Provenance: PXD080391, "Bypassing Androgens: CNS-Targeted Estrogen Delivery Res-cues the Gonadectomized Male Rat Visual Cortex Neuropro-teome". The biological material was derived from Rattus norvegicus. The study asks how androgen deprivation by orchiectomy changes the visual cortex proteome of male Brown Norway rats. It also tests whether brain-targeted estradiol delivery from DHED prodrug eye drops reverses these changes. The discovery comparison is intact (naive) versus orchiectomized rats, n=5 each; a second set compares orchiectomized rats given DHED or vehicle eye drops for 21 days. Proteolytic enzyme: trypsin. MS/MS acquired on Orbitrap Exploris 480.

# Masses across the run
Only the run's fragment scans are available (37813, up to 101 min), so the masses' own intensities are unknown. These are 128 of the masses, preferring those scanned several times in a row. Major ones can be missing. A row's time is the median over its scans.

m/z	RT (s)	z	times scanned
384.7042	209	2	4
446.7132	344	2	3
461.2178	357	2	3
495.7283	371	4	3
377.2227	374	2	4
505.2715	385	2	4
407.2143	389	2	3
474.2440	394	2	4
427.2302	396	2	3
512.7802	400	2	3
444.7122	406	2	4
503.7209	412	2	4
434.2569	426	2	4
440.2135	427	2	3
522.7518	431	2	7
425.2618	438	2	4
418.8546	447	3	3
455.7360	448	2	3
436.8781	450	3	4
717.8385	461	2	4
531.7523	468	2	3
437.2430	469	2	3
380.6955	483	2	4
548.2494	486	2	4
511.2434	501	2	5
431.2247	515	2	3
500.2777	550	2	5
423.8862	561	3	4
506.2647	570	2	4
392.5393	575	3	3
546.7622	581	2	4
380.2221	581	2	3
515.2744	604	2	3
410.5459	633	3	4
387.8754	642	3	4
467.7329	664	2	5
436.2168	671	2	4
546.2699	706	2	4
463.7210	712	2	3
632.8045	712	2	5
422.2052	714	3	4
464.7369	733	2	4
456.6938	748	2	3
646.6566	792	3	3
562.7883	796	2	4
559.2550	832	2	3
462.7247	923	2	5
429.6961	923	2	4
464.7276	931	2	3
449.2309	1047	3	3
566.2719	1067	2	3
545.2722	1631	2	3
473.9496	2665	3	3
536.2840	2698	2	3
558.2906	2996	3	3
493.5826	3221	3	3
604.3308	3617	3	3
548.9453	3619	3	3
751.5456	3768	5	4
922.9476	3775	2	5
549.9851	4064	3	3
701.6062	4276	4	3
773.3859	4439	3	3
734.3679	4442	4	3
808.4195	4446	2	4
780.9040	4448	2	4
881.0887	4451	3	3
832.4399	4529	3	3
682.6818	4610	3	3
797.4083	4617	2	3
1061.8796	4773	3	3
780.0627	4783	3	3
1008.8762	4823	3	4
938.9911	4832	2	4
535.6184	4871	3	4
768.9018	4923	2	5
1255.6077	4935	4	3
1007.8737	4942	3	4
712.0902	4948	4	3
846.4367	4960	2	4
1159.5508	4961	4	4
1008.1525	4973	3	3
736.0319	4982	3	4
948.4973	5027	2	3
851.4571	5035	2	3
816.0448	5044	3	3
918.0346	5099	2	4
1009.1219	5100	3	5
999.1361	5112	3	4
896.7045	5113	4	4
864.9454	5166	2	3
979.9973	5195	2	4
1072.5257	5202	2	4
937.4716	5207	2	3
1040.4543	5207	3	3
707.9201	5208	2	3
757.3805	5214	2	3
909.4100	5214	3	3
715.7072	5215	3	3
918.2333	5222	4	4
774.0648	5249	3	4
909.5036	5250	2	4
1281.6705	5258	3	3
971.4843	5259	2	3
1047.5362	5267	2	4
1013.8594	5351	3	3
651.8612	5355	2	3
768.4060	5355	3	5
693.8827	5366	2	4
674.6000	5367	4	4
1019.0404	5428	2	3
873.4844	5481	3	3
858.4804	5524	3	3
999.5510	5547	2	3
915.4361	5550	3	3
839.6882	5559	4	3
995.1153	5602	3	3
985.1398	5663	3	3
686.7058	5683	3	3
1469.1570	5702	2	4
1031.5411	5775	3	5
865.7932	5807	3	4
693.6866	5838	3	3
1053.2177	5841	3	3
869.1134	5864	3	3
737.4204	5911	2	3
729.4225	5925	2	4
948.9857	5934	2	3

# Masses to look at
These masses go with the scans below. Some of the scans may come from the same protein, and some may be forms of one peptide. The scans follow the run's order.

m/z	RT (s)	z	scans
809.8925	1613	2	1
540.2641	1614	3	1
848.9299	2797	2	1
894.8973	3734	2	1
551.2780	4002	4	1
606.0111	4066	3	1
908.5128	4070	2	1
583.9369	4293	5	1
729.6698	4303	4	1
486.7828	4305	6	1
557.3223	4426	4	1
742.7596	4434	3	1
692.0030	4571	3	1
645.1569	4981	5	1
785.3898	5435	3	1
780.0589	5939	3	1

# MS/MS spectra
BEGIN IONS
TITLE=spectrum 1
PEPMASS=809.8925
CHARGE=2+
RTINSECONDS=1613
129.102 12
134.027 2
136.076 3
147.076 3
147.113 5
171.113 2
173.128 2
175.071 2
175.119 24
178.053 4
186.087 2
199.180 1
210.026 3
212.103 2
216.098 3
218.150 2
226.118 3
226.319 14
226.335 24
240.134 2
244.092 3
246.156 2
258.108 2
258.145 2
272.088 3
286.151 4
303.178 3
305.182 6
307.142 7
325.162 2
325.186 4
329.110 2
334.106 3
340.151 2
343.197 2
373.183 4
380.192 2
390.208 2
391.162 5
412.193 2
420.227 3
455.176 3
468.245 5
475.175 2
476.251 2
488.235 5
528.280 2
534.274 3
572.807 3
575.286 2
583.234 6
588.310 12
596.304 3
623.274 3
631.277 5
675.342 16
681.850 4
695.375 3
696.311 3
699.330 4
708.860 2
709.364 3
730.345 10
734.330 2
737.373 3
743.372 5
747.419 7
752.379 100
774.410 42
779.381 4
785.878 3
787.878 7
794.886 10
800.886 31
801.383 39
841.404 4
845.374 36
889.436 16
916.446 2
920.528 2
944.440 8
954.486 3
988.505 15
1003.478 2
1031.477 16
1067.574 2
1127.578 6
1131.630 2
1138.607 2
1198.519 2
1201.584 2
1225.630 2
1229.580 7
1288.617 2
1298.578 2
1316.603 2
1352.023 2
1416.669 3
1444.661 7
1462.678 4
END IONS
Best match: DSSGQRVDVSPTSQR (99%)
Source protein: Aconitate hydratase, mitochondrial (Aco2, Q9ER34)
Labelled peaks: 175.07 = a2; 175.12 = y1; 186.09 = int(GQ); 216.10 = int(SQ); 272.09 = b3-H2O; 286.15 = y2-NH3; 303.18 = y2; 329.11 = b4-H2O; 373.18 = y3-NH3; 390.21 = y3; 475.18 = b5; 572.81 = y10²⁺; 588.31 = y5; 631.28 = b6; 675.34 = y6; 708.86 = y13²⁺; 709.36 = y13²⁺+i; 730.35 = b7; 743.37 = y14-H2O²⁺; 752.38 = y14²⁺; 774.41 = y7; 800.89 = precursor-H2O²⁺; 801.38 = precursor-NH3²⁺; 845.37 = b8; 889.44 = y8; 916.45 = a9; 944.44 = b9; 988.51 = y9; 1003.48 = a10; 1031.48 = b10; 1127.58 = y10-NH3; 1201.58 = a12; 1229.58 = b12; 1288.62 = a13; 1316.60 = b13; 1416.67 = a14; 1444.66 = b14

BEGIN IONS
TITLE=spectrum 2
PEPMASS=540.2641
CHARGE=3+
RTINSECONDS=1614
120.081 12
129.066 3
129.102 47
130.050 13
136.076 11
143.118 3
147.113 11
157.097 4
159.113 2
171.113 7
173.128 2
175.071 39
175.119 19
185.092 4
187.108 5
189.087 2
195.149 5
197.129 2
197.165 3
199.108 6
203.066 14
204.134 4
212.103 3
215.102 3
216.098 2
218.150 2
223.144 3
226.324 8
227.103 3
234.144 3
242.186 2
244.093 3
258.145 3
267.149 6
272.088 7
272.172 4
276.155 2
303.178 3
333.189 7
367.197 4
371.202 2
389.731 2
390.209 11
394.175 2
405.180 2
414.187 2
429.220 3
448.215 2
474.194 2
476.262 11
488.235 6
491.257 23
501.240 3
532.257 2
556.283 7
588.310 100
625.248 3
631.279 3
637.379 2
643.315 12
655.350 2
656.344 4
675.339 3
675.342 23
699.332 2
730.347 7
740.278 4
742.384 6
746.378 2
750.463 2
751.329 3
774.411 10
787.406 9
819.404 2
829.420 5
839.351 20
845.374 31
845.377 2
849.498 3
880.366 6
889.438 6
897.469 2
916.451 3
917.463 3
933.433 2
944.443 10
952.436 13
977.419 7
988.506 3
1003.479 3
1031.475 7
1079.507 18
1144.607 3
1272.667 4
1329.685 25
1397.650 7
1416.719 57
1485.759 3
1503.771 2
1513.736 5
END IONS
Same neutral mass as scan 1, in a different charge state and at about the same time. Shared peaks include that scan's y1, y2, y3, y5, y6, y7, y8 and y9.
Best match: DSSGQRVDVSPTSQR (99%)
Source protein: Aconitate hydratase, mitochondrial (Aco2, Q9ER34)
Labelled peaks: 157.10 = int(SP-CO); 159.11 = int(VS-CO); 171.11 = int(PT-CO); 175.07 = a2; 175.12 = y1; 185.09 = int(SP); 187.11 = int(VS); 189.09 = int(TS); 199.11 = int(PT); 203.07 = b2; 215.10 = int(VD); 216.10 = int(SQ); 272.09 = b3-H2O; 303.18 = y2; 371.20 = int(RVD); 390.21 = y3; 414.19 = b8-H2O²⁺; 429.22 = int(SGQR); 491.26 = y4; 588.31 = y5; 631.28 = b6; 656.34 = y12-H2O²⁺; 675.34 = y6; 730.35 = b7; 774.41 = y7; 845.37 = b8; 889.44 = y8; 916.45 = a9; 944.44 = b9; 988.51 = y9; 1003.48 = a10; 1031.48 = b10; 1144.61 = y10; 1272.67 = y11; 1329.69 = y12; 1416.72 = y13

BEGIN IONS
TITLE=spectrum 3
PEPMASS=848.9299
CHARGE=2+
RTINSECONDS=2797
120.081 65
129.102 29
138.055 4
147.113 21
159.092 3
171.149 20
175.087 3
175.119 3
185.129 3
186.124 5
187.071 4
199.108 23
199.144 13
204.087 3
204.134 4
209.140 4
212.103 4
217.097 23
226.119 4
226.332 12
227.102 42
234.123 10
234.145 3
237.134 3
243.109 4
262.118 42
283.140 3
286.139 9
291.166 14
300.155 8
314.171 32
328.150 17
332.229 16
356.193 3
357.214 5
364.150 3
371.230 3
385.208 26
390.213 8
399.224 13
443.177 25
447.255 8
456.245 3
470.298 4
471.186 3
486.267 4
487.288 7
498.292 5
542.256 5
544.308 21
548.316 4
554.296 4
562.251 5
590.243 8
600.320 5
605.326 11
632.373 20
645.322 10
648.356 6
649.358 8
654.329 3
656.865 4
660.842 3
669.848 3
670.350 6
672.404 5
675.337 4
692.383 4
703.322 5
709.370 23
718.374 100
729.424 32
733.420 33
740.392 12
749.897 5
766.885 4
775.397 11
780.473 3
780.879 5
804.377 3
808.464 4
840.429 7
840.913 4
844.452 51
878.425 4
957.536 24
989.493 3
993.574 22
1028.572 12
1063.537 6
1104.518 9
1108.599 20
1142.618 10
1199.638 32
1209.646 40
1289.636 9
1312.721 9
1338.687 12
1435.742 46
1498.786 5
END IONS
Best match: FNPETDFLTGKDGKK (98%)
Source protein: Aconitate hydratase, mitochondrial (Aco2, Q9ER34)
Labelled peaks: 120.08 = imm F; 129.10 = y1-H2O; 147.11 = y1; 186.12 = int(GK); 199.11 = int(PE-CO); 212.10 = int(NP); 227.10 = int(PE); 234.12 = a2; 262.12 = b2; 328.15 = int(PET); 332.23 = y3; 364.15 = int(TDF); 443.18 = int(PETD); 447.26 = y4; 471.19 = b4-NH3; 590.24 = int(PETDF); 605.33 = y11²⁺; 632.37 = y6; 660.84 = y12-H2O²⁺; 669.85 = y12²⁺; 703.32 = b13-NH3²⁺; 709.37 = y13-H2O²⁺; 718.37 = y13²⁺; 733.42 = y7; 775.40 = y14²⁺; 993.57 = y9; 1108.60 = y10; 1209.65 = y11; 1338.69 = y12; 1435.74 = y13

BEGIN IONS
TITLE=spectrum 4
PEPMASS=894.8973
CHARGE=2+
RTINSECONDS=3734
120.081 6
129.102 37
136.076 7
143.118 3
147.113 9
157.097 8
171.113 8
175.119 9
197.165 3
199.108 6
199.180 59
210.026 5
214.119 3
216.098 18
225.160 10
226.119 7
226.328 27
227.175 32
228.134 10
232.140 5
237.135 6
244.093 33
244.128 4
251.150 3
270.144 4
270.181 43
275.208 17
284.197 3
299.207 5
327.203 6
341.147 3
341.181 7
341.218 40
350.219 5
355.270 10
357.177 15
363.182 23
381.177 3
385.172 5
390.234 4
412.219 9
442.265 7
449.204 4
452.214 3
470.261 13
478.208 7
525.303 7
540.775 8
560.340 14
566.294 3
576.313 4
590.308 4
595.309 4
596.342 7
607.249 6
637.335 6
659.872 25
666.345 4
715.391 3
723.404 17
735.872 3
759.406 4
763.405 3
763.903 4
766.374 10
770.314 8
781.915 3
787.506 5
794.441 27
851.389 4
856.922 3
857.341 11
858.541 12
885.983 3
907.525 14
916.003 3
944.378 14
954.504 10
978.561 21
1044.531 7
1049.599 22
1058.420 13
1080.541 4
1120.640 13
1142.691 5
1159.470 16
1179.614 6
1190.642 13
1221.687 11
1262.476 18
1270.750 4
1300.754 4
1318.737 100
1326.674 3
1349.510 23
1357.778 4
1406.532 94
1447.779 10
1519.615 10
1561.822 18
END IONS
Best match: VGLIGSCTNSSYEDMGR (99%)
Source protein: Aconitate hydratase, mitochondrial (Aco2, Q9ER34)
Labelled peaks: 129.10 = a2; 136.08 = imm Y; 157.10 = b2; 175.12 = y1; 232.14 = y2; 270.18 = b3; 284.20 = int(GLI); 341.22 = int(GLIG); 363.18 = y3; 478.21 = y4; 607.25 = y5; 770.31 = y6; 857.34 = y7; 944.38 = y8; 1058.42 = y9; 1159.47 = y10; 1262.48 = y11; 1349.51 = y12; 1406.53 = y13; 1519.62 = y14

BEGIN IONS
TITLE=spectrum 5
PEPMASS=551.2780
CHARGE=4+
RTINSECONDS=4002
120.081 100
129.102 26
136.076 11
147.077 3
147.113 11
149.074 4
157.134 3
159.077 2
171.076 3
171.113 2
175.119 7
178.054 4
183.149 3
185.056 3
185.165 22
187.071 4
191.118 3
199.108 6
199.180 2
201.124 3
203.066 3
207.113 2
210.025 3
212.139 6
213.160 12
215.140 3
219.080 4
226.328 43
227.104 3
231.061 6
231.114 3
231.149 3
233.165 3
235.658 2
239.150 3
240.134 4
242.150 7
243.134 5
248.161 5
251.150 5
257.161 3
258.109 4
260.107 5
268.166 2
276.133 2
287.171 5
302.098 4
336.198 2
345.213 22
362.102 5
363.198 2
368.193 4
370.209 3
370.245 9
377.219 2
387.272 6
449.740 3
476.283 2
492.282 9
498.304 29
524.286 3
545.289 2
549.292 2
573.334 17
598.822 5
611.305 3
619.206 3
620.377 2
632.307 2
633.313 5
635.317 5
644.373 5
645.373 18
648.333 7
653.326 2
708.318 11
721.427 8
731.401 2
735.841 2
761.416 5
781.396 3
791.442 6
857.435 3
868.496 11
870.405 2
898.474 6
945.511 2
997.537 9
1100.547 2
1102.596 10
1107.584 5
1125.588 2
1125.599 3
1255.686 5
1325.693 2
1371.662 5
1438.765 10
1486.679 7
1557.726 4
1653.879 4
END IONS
Best match: KQIQFADDMQEFTKFPTK (99%)
Source protein: Adenosylhomocysteinase-like 1 (Ahcyl1, A0A8L2UQN5)
Labelled peaks: 120.08 = b2-H2O²⁺; 129.10 = y1-H2O; 147.11 = y1; 239.15 = b2-H2O; 240.13 = b2-NH3; 248.16 = y2; 257.16 = b2; 302.10 = int(ADD); 345.21 = y3; 362.10 = int(DDM); 370.21 = int(QIQ); 370.25 = b3; 377.22 = int(FTK); 492.28 = y4; 498.30 = b4; 524.29 = int(FTKF); 620.38 = y5; 645.37 = b5; 721.43 = y6; 868.50 = y7; 997.54 = y8; 1107.58 = y9-H2O; 1125.60 = y9; 1371.66 = y11; 1486.68 = y12; 1557.73 = y13

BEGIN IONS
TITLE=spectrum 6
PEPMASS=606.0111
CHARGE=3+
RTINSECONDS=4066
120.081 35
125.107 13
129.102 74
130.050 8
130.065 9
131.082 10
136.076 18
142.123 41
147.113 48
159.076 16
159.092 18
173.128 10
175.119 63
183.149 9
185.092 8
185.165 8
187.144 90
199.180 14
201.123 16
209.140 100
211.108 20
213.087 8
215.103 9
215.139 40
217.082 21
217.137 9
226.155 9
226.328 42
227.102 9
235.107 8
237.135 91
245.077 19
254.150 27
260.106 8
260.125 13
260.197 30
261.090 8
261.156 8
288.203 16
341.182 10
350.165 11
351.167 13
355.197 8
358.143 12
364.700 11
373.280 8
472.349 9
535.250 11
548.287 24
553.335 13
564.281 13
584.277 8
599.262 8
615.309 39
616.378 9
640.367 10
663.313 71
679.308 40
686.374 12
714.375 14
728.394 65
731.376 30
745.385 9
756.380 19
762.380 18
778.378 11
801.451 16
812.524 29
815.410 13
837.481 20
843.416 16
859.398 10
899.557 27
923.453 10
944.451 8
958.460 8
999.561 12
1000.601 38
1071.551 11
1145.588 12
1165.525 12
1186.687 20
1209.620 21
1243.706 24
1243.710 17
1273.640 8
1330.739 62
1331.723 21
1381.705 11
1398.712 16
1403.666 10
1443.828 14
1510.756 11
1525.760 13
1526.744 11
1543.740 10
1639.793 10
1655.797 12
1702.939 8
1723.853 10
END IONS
Best match: LTGTLSGWTSPKDVILK (99%)
Source protein: Aconitate hydratase, mitochondrial (Aco2, Q9ER34)
Labelled peaks: 129.10 = y1-H2O; 147.11 = y1; 159.09 = imm W; 187.14 = y3²⁺; 215.14 = b2; 254.15 = b3-H2O; 260.13 = int(TGT); 260.20 = y2; 341.18 = int(PKD); 355.20 = b4-H2O; 373.28 = y3; 472.35 = y4; 553.34 = int(PKDVI); 801.45 = y15²⁺; 812.52 = y7; 899.56 = y8; 1000.60 = y9; 1186.69 = y10; 1243.71 = y11; 1330.74 = y12; 1443.83 = y13; 1702.94 = y16

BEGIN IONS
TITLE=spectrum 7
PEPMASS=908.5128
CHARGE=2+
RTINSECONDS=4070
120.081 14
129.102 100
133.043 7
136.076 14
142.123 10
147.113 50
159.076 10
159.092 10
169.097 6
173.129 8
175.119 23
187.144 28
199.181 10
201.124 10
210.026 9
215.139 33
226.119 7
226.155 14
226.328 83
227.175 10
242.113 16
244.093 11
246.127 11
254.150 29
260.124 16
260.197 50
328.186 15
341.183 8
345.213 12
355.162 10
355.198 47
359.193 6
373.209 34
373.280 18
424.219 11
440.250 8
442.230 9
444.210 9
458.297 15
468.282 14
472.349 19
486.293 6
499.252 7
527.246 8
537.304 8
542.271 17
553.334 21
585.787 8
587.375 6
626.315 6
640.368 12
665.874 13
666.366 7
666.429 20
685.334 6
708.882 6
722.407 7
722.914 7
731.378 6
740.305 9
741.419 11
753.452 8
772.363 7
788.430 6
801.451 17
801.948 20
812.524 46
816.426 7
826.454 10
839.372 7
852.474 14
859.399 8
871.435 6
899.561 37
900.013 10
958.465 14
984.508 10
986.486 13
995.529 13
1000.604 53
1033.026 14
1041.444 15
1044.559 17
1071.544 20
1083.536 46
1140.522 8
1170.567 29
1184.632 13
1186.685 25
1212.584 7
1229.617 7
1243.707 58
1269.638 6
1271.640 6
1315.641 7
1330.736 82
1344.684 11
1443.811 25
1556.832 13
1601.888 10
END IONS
The same neutral mass as scan 6, at another charge and at about the same time. Shared peaks include that scan's y7, y8, y9, y10, y11, y12, y13 and y15²⁺.
Best match: LTGTLSGWTSPKDVILK (99%)
Source protein: Aconitate hydratase, mitochondrial (Aco2, Q9ER34)
Labelled peaks: 129.10 = y1-H2O; 147.11 = y1; 159.08 = int(TG); 159.09 = imm W; 173.13 = int(LS-CO); 187.14 = a2; 199.18 = int(IL-CO); 201.12 = int(LS); 215.14 = b2; 226.16 = int(PK); 227.18 = int(IL); 242.11 = int(TGT-H2O); 254.15 = b3-H2O; 260.12 = int(TGT); 260.20 = y2; 328.19 = int(DVI); 341.18 = int(PKD); 345.21 = a4; 355.20 = b4-H2O; 359.19 = int(GTLS); 373.21 = b4; 373.28 = y3; 440.25 = int(PKDV); 458.30 = a5; 468.28 = b5-H2O; 472.35 = y4; 486.29 = b5; 553.33 = int(PKDVI); 587.38 = y5; 665.87 = y12²⁺; 722.41 = y13²⁺; 722.91 = y13²⁺+i; 788.43 = a8; 801.45 = y15²⁺; 801.95 = y15²⁺+i; 812.52 = y7; 816.43 = b8; 826.45 = b16-H2O²⁺; 899.56 = y8; 986.49 = b10-H2O; 1000.60 = y9; 1186.69 = y10; 1243.71 = y11; 1330.74 = y12; 1344.68 = b13; 1443.81 = y13; 1556.83 = b15; 1601.89 = y15

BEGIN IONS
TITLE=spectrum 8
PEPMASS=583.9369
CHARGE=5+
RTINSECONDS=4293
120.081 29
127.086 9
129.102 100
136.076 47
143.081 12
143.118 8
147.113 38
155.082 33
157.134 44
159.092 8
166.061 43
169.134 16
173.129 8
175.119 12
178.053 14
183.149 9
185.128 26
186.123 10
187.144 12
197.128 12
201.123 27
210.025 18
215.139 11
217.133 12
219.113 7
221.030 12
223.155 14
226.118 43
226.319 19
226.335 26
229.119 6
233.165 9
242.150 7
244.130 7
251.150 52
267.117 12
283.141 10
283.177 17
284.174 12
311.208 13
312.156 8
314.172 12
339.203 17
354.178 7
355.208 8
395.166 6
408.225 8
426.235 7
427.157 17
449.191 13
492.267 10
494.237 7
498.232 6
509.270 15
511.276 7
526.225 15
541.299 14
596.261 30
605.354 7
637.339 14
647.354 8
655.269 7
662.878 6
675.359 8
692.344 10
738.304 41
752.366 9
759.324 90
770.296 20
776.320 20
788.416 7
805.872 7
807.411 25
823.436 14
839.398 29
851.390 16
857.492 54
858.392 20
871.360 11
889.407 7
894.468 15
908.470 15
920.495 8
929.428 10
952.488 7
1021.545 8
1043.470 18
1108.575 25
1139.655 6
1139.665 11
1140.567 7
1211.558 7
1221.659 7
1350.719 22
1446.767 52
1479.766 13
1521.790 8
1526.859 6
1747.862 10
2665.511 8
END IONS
Best match: IHPVDKLTIQGLKDFAPGKPLNC(cam)IIK (60%)
Source protein: Aconitate hydratase, mitochondrial (Aco2, Q9ER34), if the peptide is right
Labelled peaks: 120.08 = imm F; 129.10 = y1-H2O; 147.11 = y1; 187.14 = y3²⁺; 223.16 = a2; 251.15 = b2; 647.35 = y5; 857.49 = y7; 1139.67 = y10; 2665.51 = y24
Probable co-eluting peptide: AIELNPANAVYFC(cam)NR/3 at m/z 584.62, with 175.12 = y1; 185.13 = b2; 314.17 = b3; 449.19 = y3; 541.30 = b5; 596.26 = y4; 759.32 = y5; 823.44 = b8; 858.39 = y6; 894.47 = b9; 929.43 = y7; 1043.47 = y8; 1211.56 = y10

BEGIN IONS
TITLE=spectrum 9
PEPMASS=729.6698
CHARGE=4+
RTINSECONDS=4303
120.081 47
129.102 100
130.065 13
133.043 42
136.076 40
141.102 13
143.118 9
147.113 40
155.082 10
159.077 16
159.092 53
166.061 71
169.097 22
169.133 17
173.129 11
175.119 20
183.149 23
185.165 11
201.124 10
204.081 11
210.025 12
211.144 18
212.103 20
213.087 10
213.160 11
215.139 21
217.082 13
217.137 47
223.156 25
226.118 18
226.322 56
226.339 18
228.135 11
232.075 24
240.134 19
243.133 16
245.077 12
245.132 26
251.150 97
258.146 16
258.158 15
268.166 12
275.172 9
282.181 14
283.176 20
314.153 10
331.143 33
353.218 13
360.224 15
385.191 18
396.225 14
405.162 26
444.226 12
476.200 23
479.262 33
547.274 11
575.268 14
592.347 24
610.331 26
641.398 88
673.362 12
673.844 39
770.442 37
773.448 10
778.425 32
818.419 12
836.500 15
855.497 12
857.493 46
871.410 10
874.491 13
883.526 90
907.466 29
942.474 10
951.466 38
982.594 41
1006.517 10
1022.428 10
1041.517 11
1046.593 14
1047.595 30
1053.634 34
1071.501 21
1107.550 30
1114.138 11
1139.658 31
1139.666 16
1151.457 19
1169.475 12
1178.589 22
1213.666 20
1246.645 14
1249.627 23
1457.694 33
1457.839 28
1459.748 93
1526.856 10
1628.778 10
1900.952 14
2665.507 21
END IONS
Best match: IHPVDKLTIQGLKDFAPGKPLNC(cam)IIK (60%)
Source protein: Aconitate hydratase, mitochondrial (Aco2, Q9ER34), if the peptide is right
Labelled peaks: 120.08 = imm F; 129.10 = y1-H2O; 133.04 = imm C(cam); 147.11 = y1; 223.16 = a2; 251.15 = b2; 673.36 = b6-NH3; 857.49 = y7; 1139.66 = y10; 2665.51 = y24
Probable co-eluting peptide: EDESAAHQATEIEWLGFQK/3 at m/z 730.34, with 245.08 = b2; 275.17 = y2; 479.26 = y4; 592.35 = y5; 778.43 = y6; 907.47 = y7; 1169.48 = b11

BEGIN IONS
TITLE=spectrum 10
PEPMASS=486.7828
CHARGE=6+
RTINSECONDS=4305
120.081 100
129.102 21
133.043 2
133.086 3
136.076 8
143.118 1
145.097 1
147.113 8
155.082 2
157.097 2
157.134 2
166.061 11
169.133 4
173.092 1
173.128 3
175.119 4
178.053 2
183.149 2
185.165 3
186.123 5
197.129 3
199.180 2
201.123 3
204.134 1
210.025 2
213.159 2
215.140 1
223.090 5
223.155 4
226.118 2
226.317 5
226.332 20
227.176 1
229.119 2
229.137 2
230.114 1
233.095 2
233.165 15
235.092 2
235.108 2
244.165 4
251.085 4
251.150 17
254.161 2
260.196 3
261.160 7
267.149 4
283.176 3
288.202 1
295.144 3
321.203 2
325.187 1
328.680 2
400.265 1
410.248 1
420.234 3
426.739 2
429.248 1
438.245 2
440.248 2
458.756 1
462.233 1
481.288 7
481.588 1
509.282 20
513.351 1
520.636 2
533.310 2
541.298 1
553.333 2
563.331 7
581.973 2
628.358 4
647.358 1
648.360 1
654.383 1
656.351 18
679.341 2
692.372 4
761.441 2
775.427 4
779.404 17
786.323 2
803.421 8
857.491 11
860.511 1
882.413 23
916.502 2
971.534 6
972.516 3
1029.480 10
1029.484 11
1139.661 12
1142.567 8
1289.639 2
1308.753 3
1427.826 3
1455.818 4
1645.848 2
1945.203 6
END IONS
Best match: IHPVDKLTIQGLKDFAPGKPLNC(cam)IIK (90%)
Source protein: Aconitate hydratase, mitochondrial (Aco2, Q9ER34)
Labelled peaks: 120.08 = imm F; 129.10 = y1-H2O; 133.04 = imm C(cam); 147.11 = y1; 223.16 = a2; 226.12 = int(APG); 251.15 = b2; 260.20 = y2; 283.18 = int(PGK); 325.19 = int(PLN); 429.25 = y7²⁺; 440.25 = int(PVDK); 462.23 = int(KDFA); 533.31 = y4; 553.33 = int(PVDKL); 647.36 = y5; 654.38 = int(PVDKLT); 857.49 = y7; 1139.66 = y10

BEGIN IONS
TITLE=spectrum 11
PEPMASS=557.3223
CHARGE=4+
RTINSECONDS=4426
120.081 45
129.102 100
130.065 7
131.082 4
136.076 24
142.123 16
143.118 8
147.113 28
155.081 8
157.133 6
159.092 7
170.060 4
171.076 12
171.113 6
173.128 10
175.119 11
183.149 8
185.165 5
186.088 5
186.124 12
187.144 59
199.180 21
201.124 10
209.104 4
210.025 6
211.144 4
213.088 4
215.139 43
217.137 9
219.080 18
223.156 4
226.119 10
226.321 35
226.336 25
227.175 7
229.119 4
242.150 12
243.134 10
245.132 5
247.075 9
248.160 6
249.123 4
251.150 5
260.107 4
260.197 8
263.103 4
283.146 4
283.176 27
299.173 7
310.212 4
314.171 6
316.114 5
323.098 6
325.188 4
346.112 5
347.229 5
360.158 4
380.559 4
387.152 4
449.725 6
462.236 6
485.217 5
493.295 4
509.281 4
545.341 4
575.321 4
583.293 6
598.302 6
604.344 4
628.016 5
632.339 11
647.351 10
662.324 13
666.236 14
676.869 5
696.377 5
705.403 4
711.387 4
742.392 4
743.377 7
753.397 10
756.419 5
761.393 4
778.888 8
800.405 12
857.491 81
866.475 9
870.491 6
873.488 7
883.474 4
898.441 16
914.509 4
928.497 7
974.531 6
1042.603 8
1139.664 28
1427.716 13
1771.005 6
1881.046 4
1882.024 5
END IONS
Relative to scan 10, this peptide measures about 689.39 Da lighter. Recurring here: that scan's y1, y2, y5, y7 and y10.
Best match: LTIQGLKDFAPGKPLNC(cam)IIK (99%)
Source protein: Aconitate hydratase, mitochondrial (Aco2, Q9ER34)
Labelled peaks: 120.08 = imm F; 129.10 = y1-H2O; 147.11 = y1; 187.14 = y3²⁺; 215.14 = b2; 226.12 = int(APG); 260.20 = y2; 283.18 = int(PGK); 299.17 = int(IQG); 310.21 = b3-H2O; 325.19 = int(PLN); 380.56 = y10³⁺; 462.24 = int(KDFA); 485.22 = int(PLNC(cam)); 493.30 = y8²⁺; 598.30 = int(PLNC(cam)I); 647.35 = y5; 711.39 = int(PLNC(cam)II); 857.49 = y7; 1042.60 = y9; 1139.66 = y10; 1771.01 = y16; 1881.05 = y17-H2O; 1882.02 = y17-NH3
Probable co-eluting peptide: DMLMQFVTK/2 at m/z 556.78, with 247.08 = b2; 248.16 = y2; 347.23 = y3; 360.16 = b3; 753.40 = y6; 866.48 = y7

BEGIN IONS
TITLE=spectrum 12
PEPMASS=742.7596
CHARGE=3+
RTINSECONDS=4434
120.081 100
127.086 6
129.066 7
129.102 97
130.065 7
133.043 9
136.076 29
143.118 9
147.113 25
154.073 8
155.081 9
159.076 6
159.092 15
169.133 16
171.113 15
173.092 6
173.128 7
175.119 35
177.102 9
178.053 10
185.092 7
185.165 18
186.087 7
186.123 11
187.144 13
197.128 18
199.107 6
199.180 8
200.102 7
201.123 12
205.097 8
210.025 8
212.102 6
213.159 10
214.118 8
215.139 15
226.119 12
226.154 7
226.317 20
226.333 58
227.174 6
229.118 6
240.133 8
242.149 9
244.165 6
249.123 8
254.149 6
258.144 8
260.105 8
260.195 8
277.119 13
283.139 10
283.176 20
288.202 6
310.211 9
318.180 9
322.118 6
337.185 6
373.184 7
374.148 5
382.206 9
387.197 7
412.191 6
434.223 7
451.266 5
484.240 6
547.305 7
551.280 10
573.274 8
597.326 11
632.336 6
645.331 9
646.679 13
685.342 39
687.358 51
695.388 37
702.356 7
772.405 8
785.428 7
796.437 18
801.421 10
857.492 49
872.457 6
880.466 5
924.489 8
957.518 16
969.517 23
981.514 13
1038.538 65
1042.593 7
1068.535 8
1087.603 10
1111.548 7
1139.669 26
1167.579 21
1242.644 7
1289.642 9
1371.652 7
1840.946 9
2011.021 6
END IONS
The same neutral mass as scan 11, in a different charge state and at about the same time. Shared peaks include scan 11's b2, y1, y2, y3²⁺, y7, y9 and y10.
Best match: LTIQGLKDFAPGKPLNC(cam)IIK (90%)
Source protein: Aconitate hydratase, mitochondrial (Aco2, Q9ER34)
Labelled peaks: 120.08 = imm F; 129.10 = y1-H2O; 133.04 = imm C(cam); 147.11 = y1; 187.14 = y3²⁺; 197.13 = b2-H2O; 215.14 = b2; 260.20 = y2; 310.21 = b3-H2O; 857.49 = y7; 1042.59 = y9; 1087.60 = b10; 1139.67 = y10

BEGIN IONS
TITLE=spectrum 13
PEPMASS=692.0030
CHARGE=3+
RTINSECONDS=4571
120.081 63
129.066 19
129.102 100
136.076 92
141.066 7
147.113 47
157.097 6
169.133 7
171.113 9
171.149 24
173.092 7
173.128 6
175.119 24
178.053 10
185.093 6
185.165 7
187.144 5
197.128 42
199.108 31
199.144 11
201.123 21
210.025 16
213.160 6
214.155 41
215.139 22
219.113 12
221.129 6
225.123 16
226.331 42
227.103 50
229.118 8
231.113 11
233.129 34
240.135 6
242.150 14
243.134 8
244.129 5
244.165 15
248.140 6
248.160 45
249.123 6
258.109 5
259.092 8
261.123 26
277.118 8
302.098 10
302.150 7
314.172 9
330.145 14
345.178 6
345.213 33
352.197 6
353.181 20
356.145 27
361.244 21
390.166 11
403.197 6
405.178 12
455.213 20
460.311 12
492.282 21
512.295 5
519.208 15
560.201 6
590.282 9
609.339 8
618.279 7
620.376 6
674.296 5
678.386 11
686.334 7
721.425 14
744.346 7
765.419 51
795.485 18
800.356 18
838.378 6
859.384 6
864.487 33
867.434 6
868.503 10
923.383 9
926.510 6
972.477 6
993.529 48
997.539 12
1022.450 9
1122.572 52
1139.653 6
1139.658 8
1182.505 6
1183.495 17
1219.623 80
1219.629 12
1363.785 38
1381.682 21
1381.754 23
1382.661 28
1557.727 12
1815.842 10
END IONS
Against scan 5, this peptide measures about 128.10 Da lighter. Shared peaks include scan 5's y1, y2, y3, y4, y5, y6, y8 and y13. Moved by the same mass: scan 5's b3 to 242.15 (b2 here).
Best match: QIQFADDMQEFTKFPTK (99%)
Source protein: Adenosylhomocysteinase-like 1 (Ahcyl1, A0A8L2UQN5)
Labelled peaks: 120.08 = imm F; 129.10 = y1-H2O; 147.11 = y1; 214.16 = a2; 225.12 = b2-NH3; 242.15 = b2; 248.16 = y2; 302.10 = int(ADD); 345.21 = y3; 352.20 = b3-H2O; 353.18 = b3-NH3; 405.18 = int(QEF); 492.28 = y4; 620.38 = y5; 686.33 = y11²⁺; 721.43 = y6; 800.36 = b7-H2O; 997.54 = y8; 1557.73 = y13

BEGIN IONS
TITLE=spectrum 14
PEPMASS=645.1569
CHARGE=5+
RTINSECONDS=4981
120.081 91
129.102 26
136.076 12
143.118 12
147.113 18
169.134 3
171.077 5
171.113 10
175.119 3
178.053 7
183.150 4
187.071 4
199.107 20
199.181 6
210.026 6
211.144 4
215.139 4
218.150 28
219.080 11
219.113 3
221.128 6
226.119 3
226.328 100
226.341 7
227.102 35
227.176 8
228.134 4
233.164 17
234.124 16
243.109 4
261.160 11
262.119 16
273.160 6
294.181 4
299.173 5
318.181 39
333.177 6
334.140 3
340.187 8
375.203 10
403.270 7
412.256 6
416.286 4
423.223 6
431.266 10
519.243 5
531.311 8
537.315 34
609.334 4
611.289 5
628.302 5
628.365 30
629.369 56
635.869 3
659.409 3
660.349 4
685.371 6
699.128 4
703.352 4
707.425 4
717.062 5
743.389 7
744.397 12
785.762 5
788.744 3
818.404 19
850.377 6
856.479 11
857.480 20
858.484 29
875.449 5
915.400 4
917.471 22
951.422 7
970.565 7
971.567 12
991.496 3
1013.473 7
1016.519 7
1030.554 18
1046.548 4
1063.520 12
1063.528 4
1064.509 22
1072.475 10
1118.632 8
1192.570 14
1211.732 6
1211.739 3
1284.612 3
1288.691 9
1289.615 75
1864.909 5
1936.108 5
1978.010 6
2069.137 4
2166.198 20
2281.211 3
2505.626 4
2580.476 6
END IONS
Best match: QGLLPLTFADPSDYNKIHPVDKLTIQGLK (90%)
Source protein: Aconitate hydratase, mitochondrial (Aco2, Q9ER34)
Labelled peaks: 120.08 = imm F; 129.10 = y1-H2O; 136.08 = imm Y; 147.11 = y1; 299.17 = b3; 412.26 = b4; 659.41 = y6; 1211.74 = y11; 2069.14 = y18; 2166.20 = y19; 2281.21 = y20

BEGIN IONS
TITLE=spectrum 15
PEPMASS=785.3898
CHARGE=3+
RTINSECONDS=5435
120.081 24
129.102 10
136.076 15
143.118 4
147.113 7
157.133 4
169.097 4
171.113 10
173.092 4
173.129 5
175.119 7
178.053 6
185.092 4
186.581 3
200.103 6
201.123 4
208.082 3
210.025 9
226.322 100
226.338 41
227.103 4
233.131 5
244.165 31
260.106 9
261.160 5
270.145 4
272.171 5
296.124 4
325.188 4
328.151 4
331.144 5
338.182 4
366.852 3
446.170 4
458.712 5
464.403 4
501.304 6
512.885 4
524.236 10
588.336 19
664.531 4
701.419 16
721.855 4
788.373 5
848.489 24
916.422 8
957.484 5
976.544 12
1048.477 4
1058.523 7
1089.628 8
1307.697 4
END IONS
Best match: VAMQDATAQMAM(ox)LQFISSGLPK (98%)
Source protein: Aconitate hydratase, mitochondrial (Aco2, Q9ER34)
Labelled peaks: 120.08 = imm F; 129.10 = y1-H2O; 143.12 = a2; 147.11 = y1; 171.11 = b2; 244.17 = y2; 331.14 = int(AMQ); 446.17 = int(AMQD); 501.30 = y5; 588.34 = y6; 701.42 = y7; 848.49 = y8; 916.42 = b9; 976.54 = y9; 1089.63 = y10; 1307.70 = y12

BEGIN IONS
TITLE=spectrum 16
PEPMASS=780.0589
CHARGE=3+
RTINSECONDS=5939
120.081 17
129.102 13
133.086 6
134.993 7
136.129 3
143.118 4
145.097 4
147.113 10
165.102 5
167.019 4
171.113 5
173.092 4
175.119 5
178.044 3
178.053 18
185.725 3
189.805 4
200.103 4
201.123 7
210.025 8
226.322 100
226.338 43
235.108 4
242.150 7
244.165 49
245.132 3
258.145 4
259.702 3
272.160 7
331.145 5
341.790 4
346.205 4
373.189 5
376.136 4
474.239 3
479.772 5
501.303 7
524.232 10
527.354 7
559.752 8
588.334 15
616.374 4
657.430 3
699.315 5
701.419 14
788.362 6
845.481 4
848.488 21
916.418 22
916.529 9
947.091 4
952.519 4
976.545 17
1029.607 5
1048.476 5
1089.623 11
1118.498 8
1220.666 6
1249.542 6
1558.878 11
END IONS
Relative to scan 15, this peptide measures about 15.99 Da lighter. The peaks in common include that scan's y1, y2, y5, y6, y7, y8, y9 and y10.
Best match: VAMQDATAQMAMLQFISSGLPK (99%)
Source protein: Aconitate hydratase, mitochondrial (Aco2, Q9ER34)
Labelled peaks: 120.08 = imm F; 129.10 = y1-H2O; 143.12 = a2; 147.11 = y1; 171.11 = b2; 242.15 = y5-H2O²⁺; 244.17 = y2; 258.15 = int(SGL); 331.15 = int(AMQ); 373.19 = int(MLQ); 479.77 = y9-H2O²⁺; 501.30 = y5; 588.33 = y6; 699.32 = b7-H2O; 701.42 = y7; 788.36 = b8; 848.49 = y8; 916.42 = b9; 976.55 = y9; 1089.62 = y10; 1118.50 = b11; 1220.67 = y11; 1249.54 = b12

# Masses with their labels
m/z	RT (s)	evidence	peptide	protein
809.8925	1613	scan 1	DSSGQRVDVSPTSQR	Aco2
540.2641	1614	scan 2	DSSGQRVDVSPTSQR	Aco2
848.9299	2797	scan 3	FNPETDFLTGKDGKK	Aco2
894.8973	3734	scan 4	VGLIGSCTNSSYEDMGR	Aco2
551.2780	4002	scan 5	KQIQFADDMQEFTKFPTK	Ahcyl1
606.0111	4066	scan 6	LTGTLSGWTSPKDVILK	Aco2
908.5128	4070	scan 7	LTGTLSGWTSPKDVILK	Aco2
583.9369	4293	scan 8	IHPVDKLTIQGLKDFAPGKPLNC(cam)IIK (uncertain)	Aco2, if the peptide is right
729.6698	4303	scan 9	IHPVDKLTIQGLKDFAPGKPLNC(cam)IIK (uncertain)	Aco2, if the peptide is right
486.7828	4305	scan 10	IHPVDKLTIQGLKDFAPGKPLNC(cam)IIK	Aco2
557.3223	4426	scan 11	LTIQGLKDFAPGKPLNC(cam)IIK	Aco2
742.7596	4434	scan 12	LTIQGLKDFAPGKPLNC(cam)IIK	Aco2
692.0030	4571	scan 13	QIQFADDMQEFTKFPTK	Ahcyl1
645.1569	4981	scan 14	QGLLPLTFADPSDYNKIHPVDKLTIQGLK	Aco2
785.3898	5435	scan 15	VAMQDATAQMAM(ox)LQFISSGLPK	Aco2
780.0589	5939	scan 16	VAMQDATAQMAMLQFISSGLPK	Aco2

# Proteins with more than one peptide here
- Scans 1, 2, 3, 4, 6, 7, 10, 11, 12, 14, 15 and 16: 8 peptides of Aconitate hydratase, mitochondrial (Aco2, Q9ER34). These scans cover residues 96-117, 234-250, 379-395, 507-521, 550-564 and 702-743 of its 780 residues. Scans 8 and 9 may belong here too.
- Scans 5 and 13: 2 peptides of Adenosylhomocysteinase-like 1 (Ahcyl1, A0A8L2UQN5). These scans cover residues 40-57 of its 530 residues.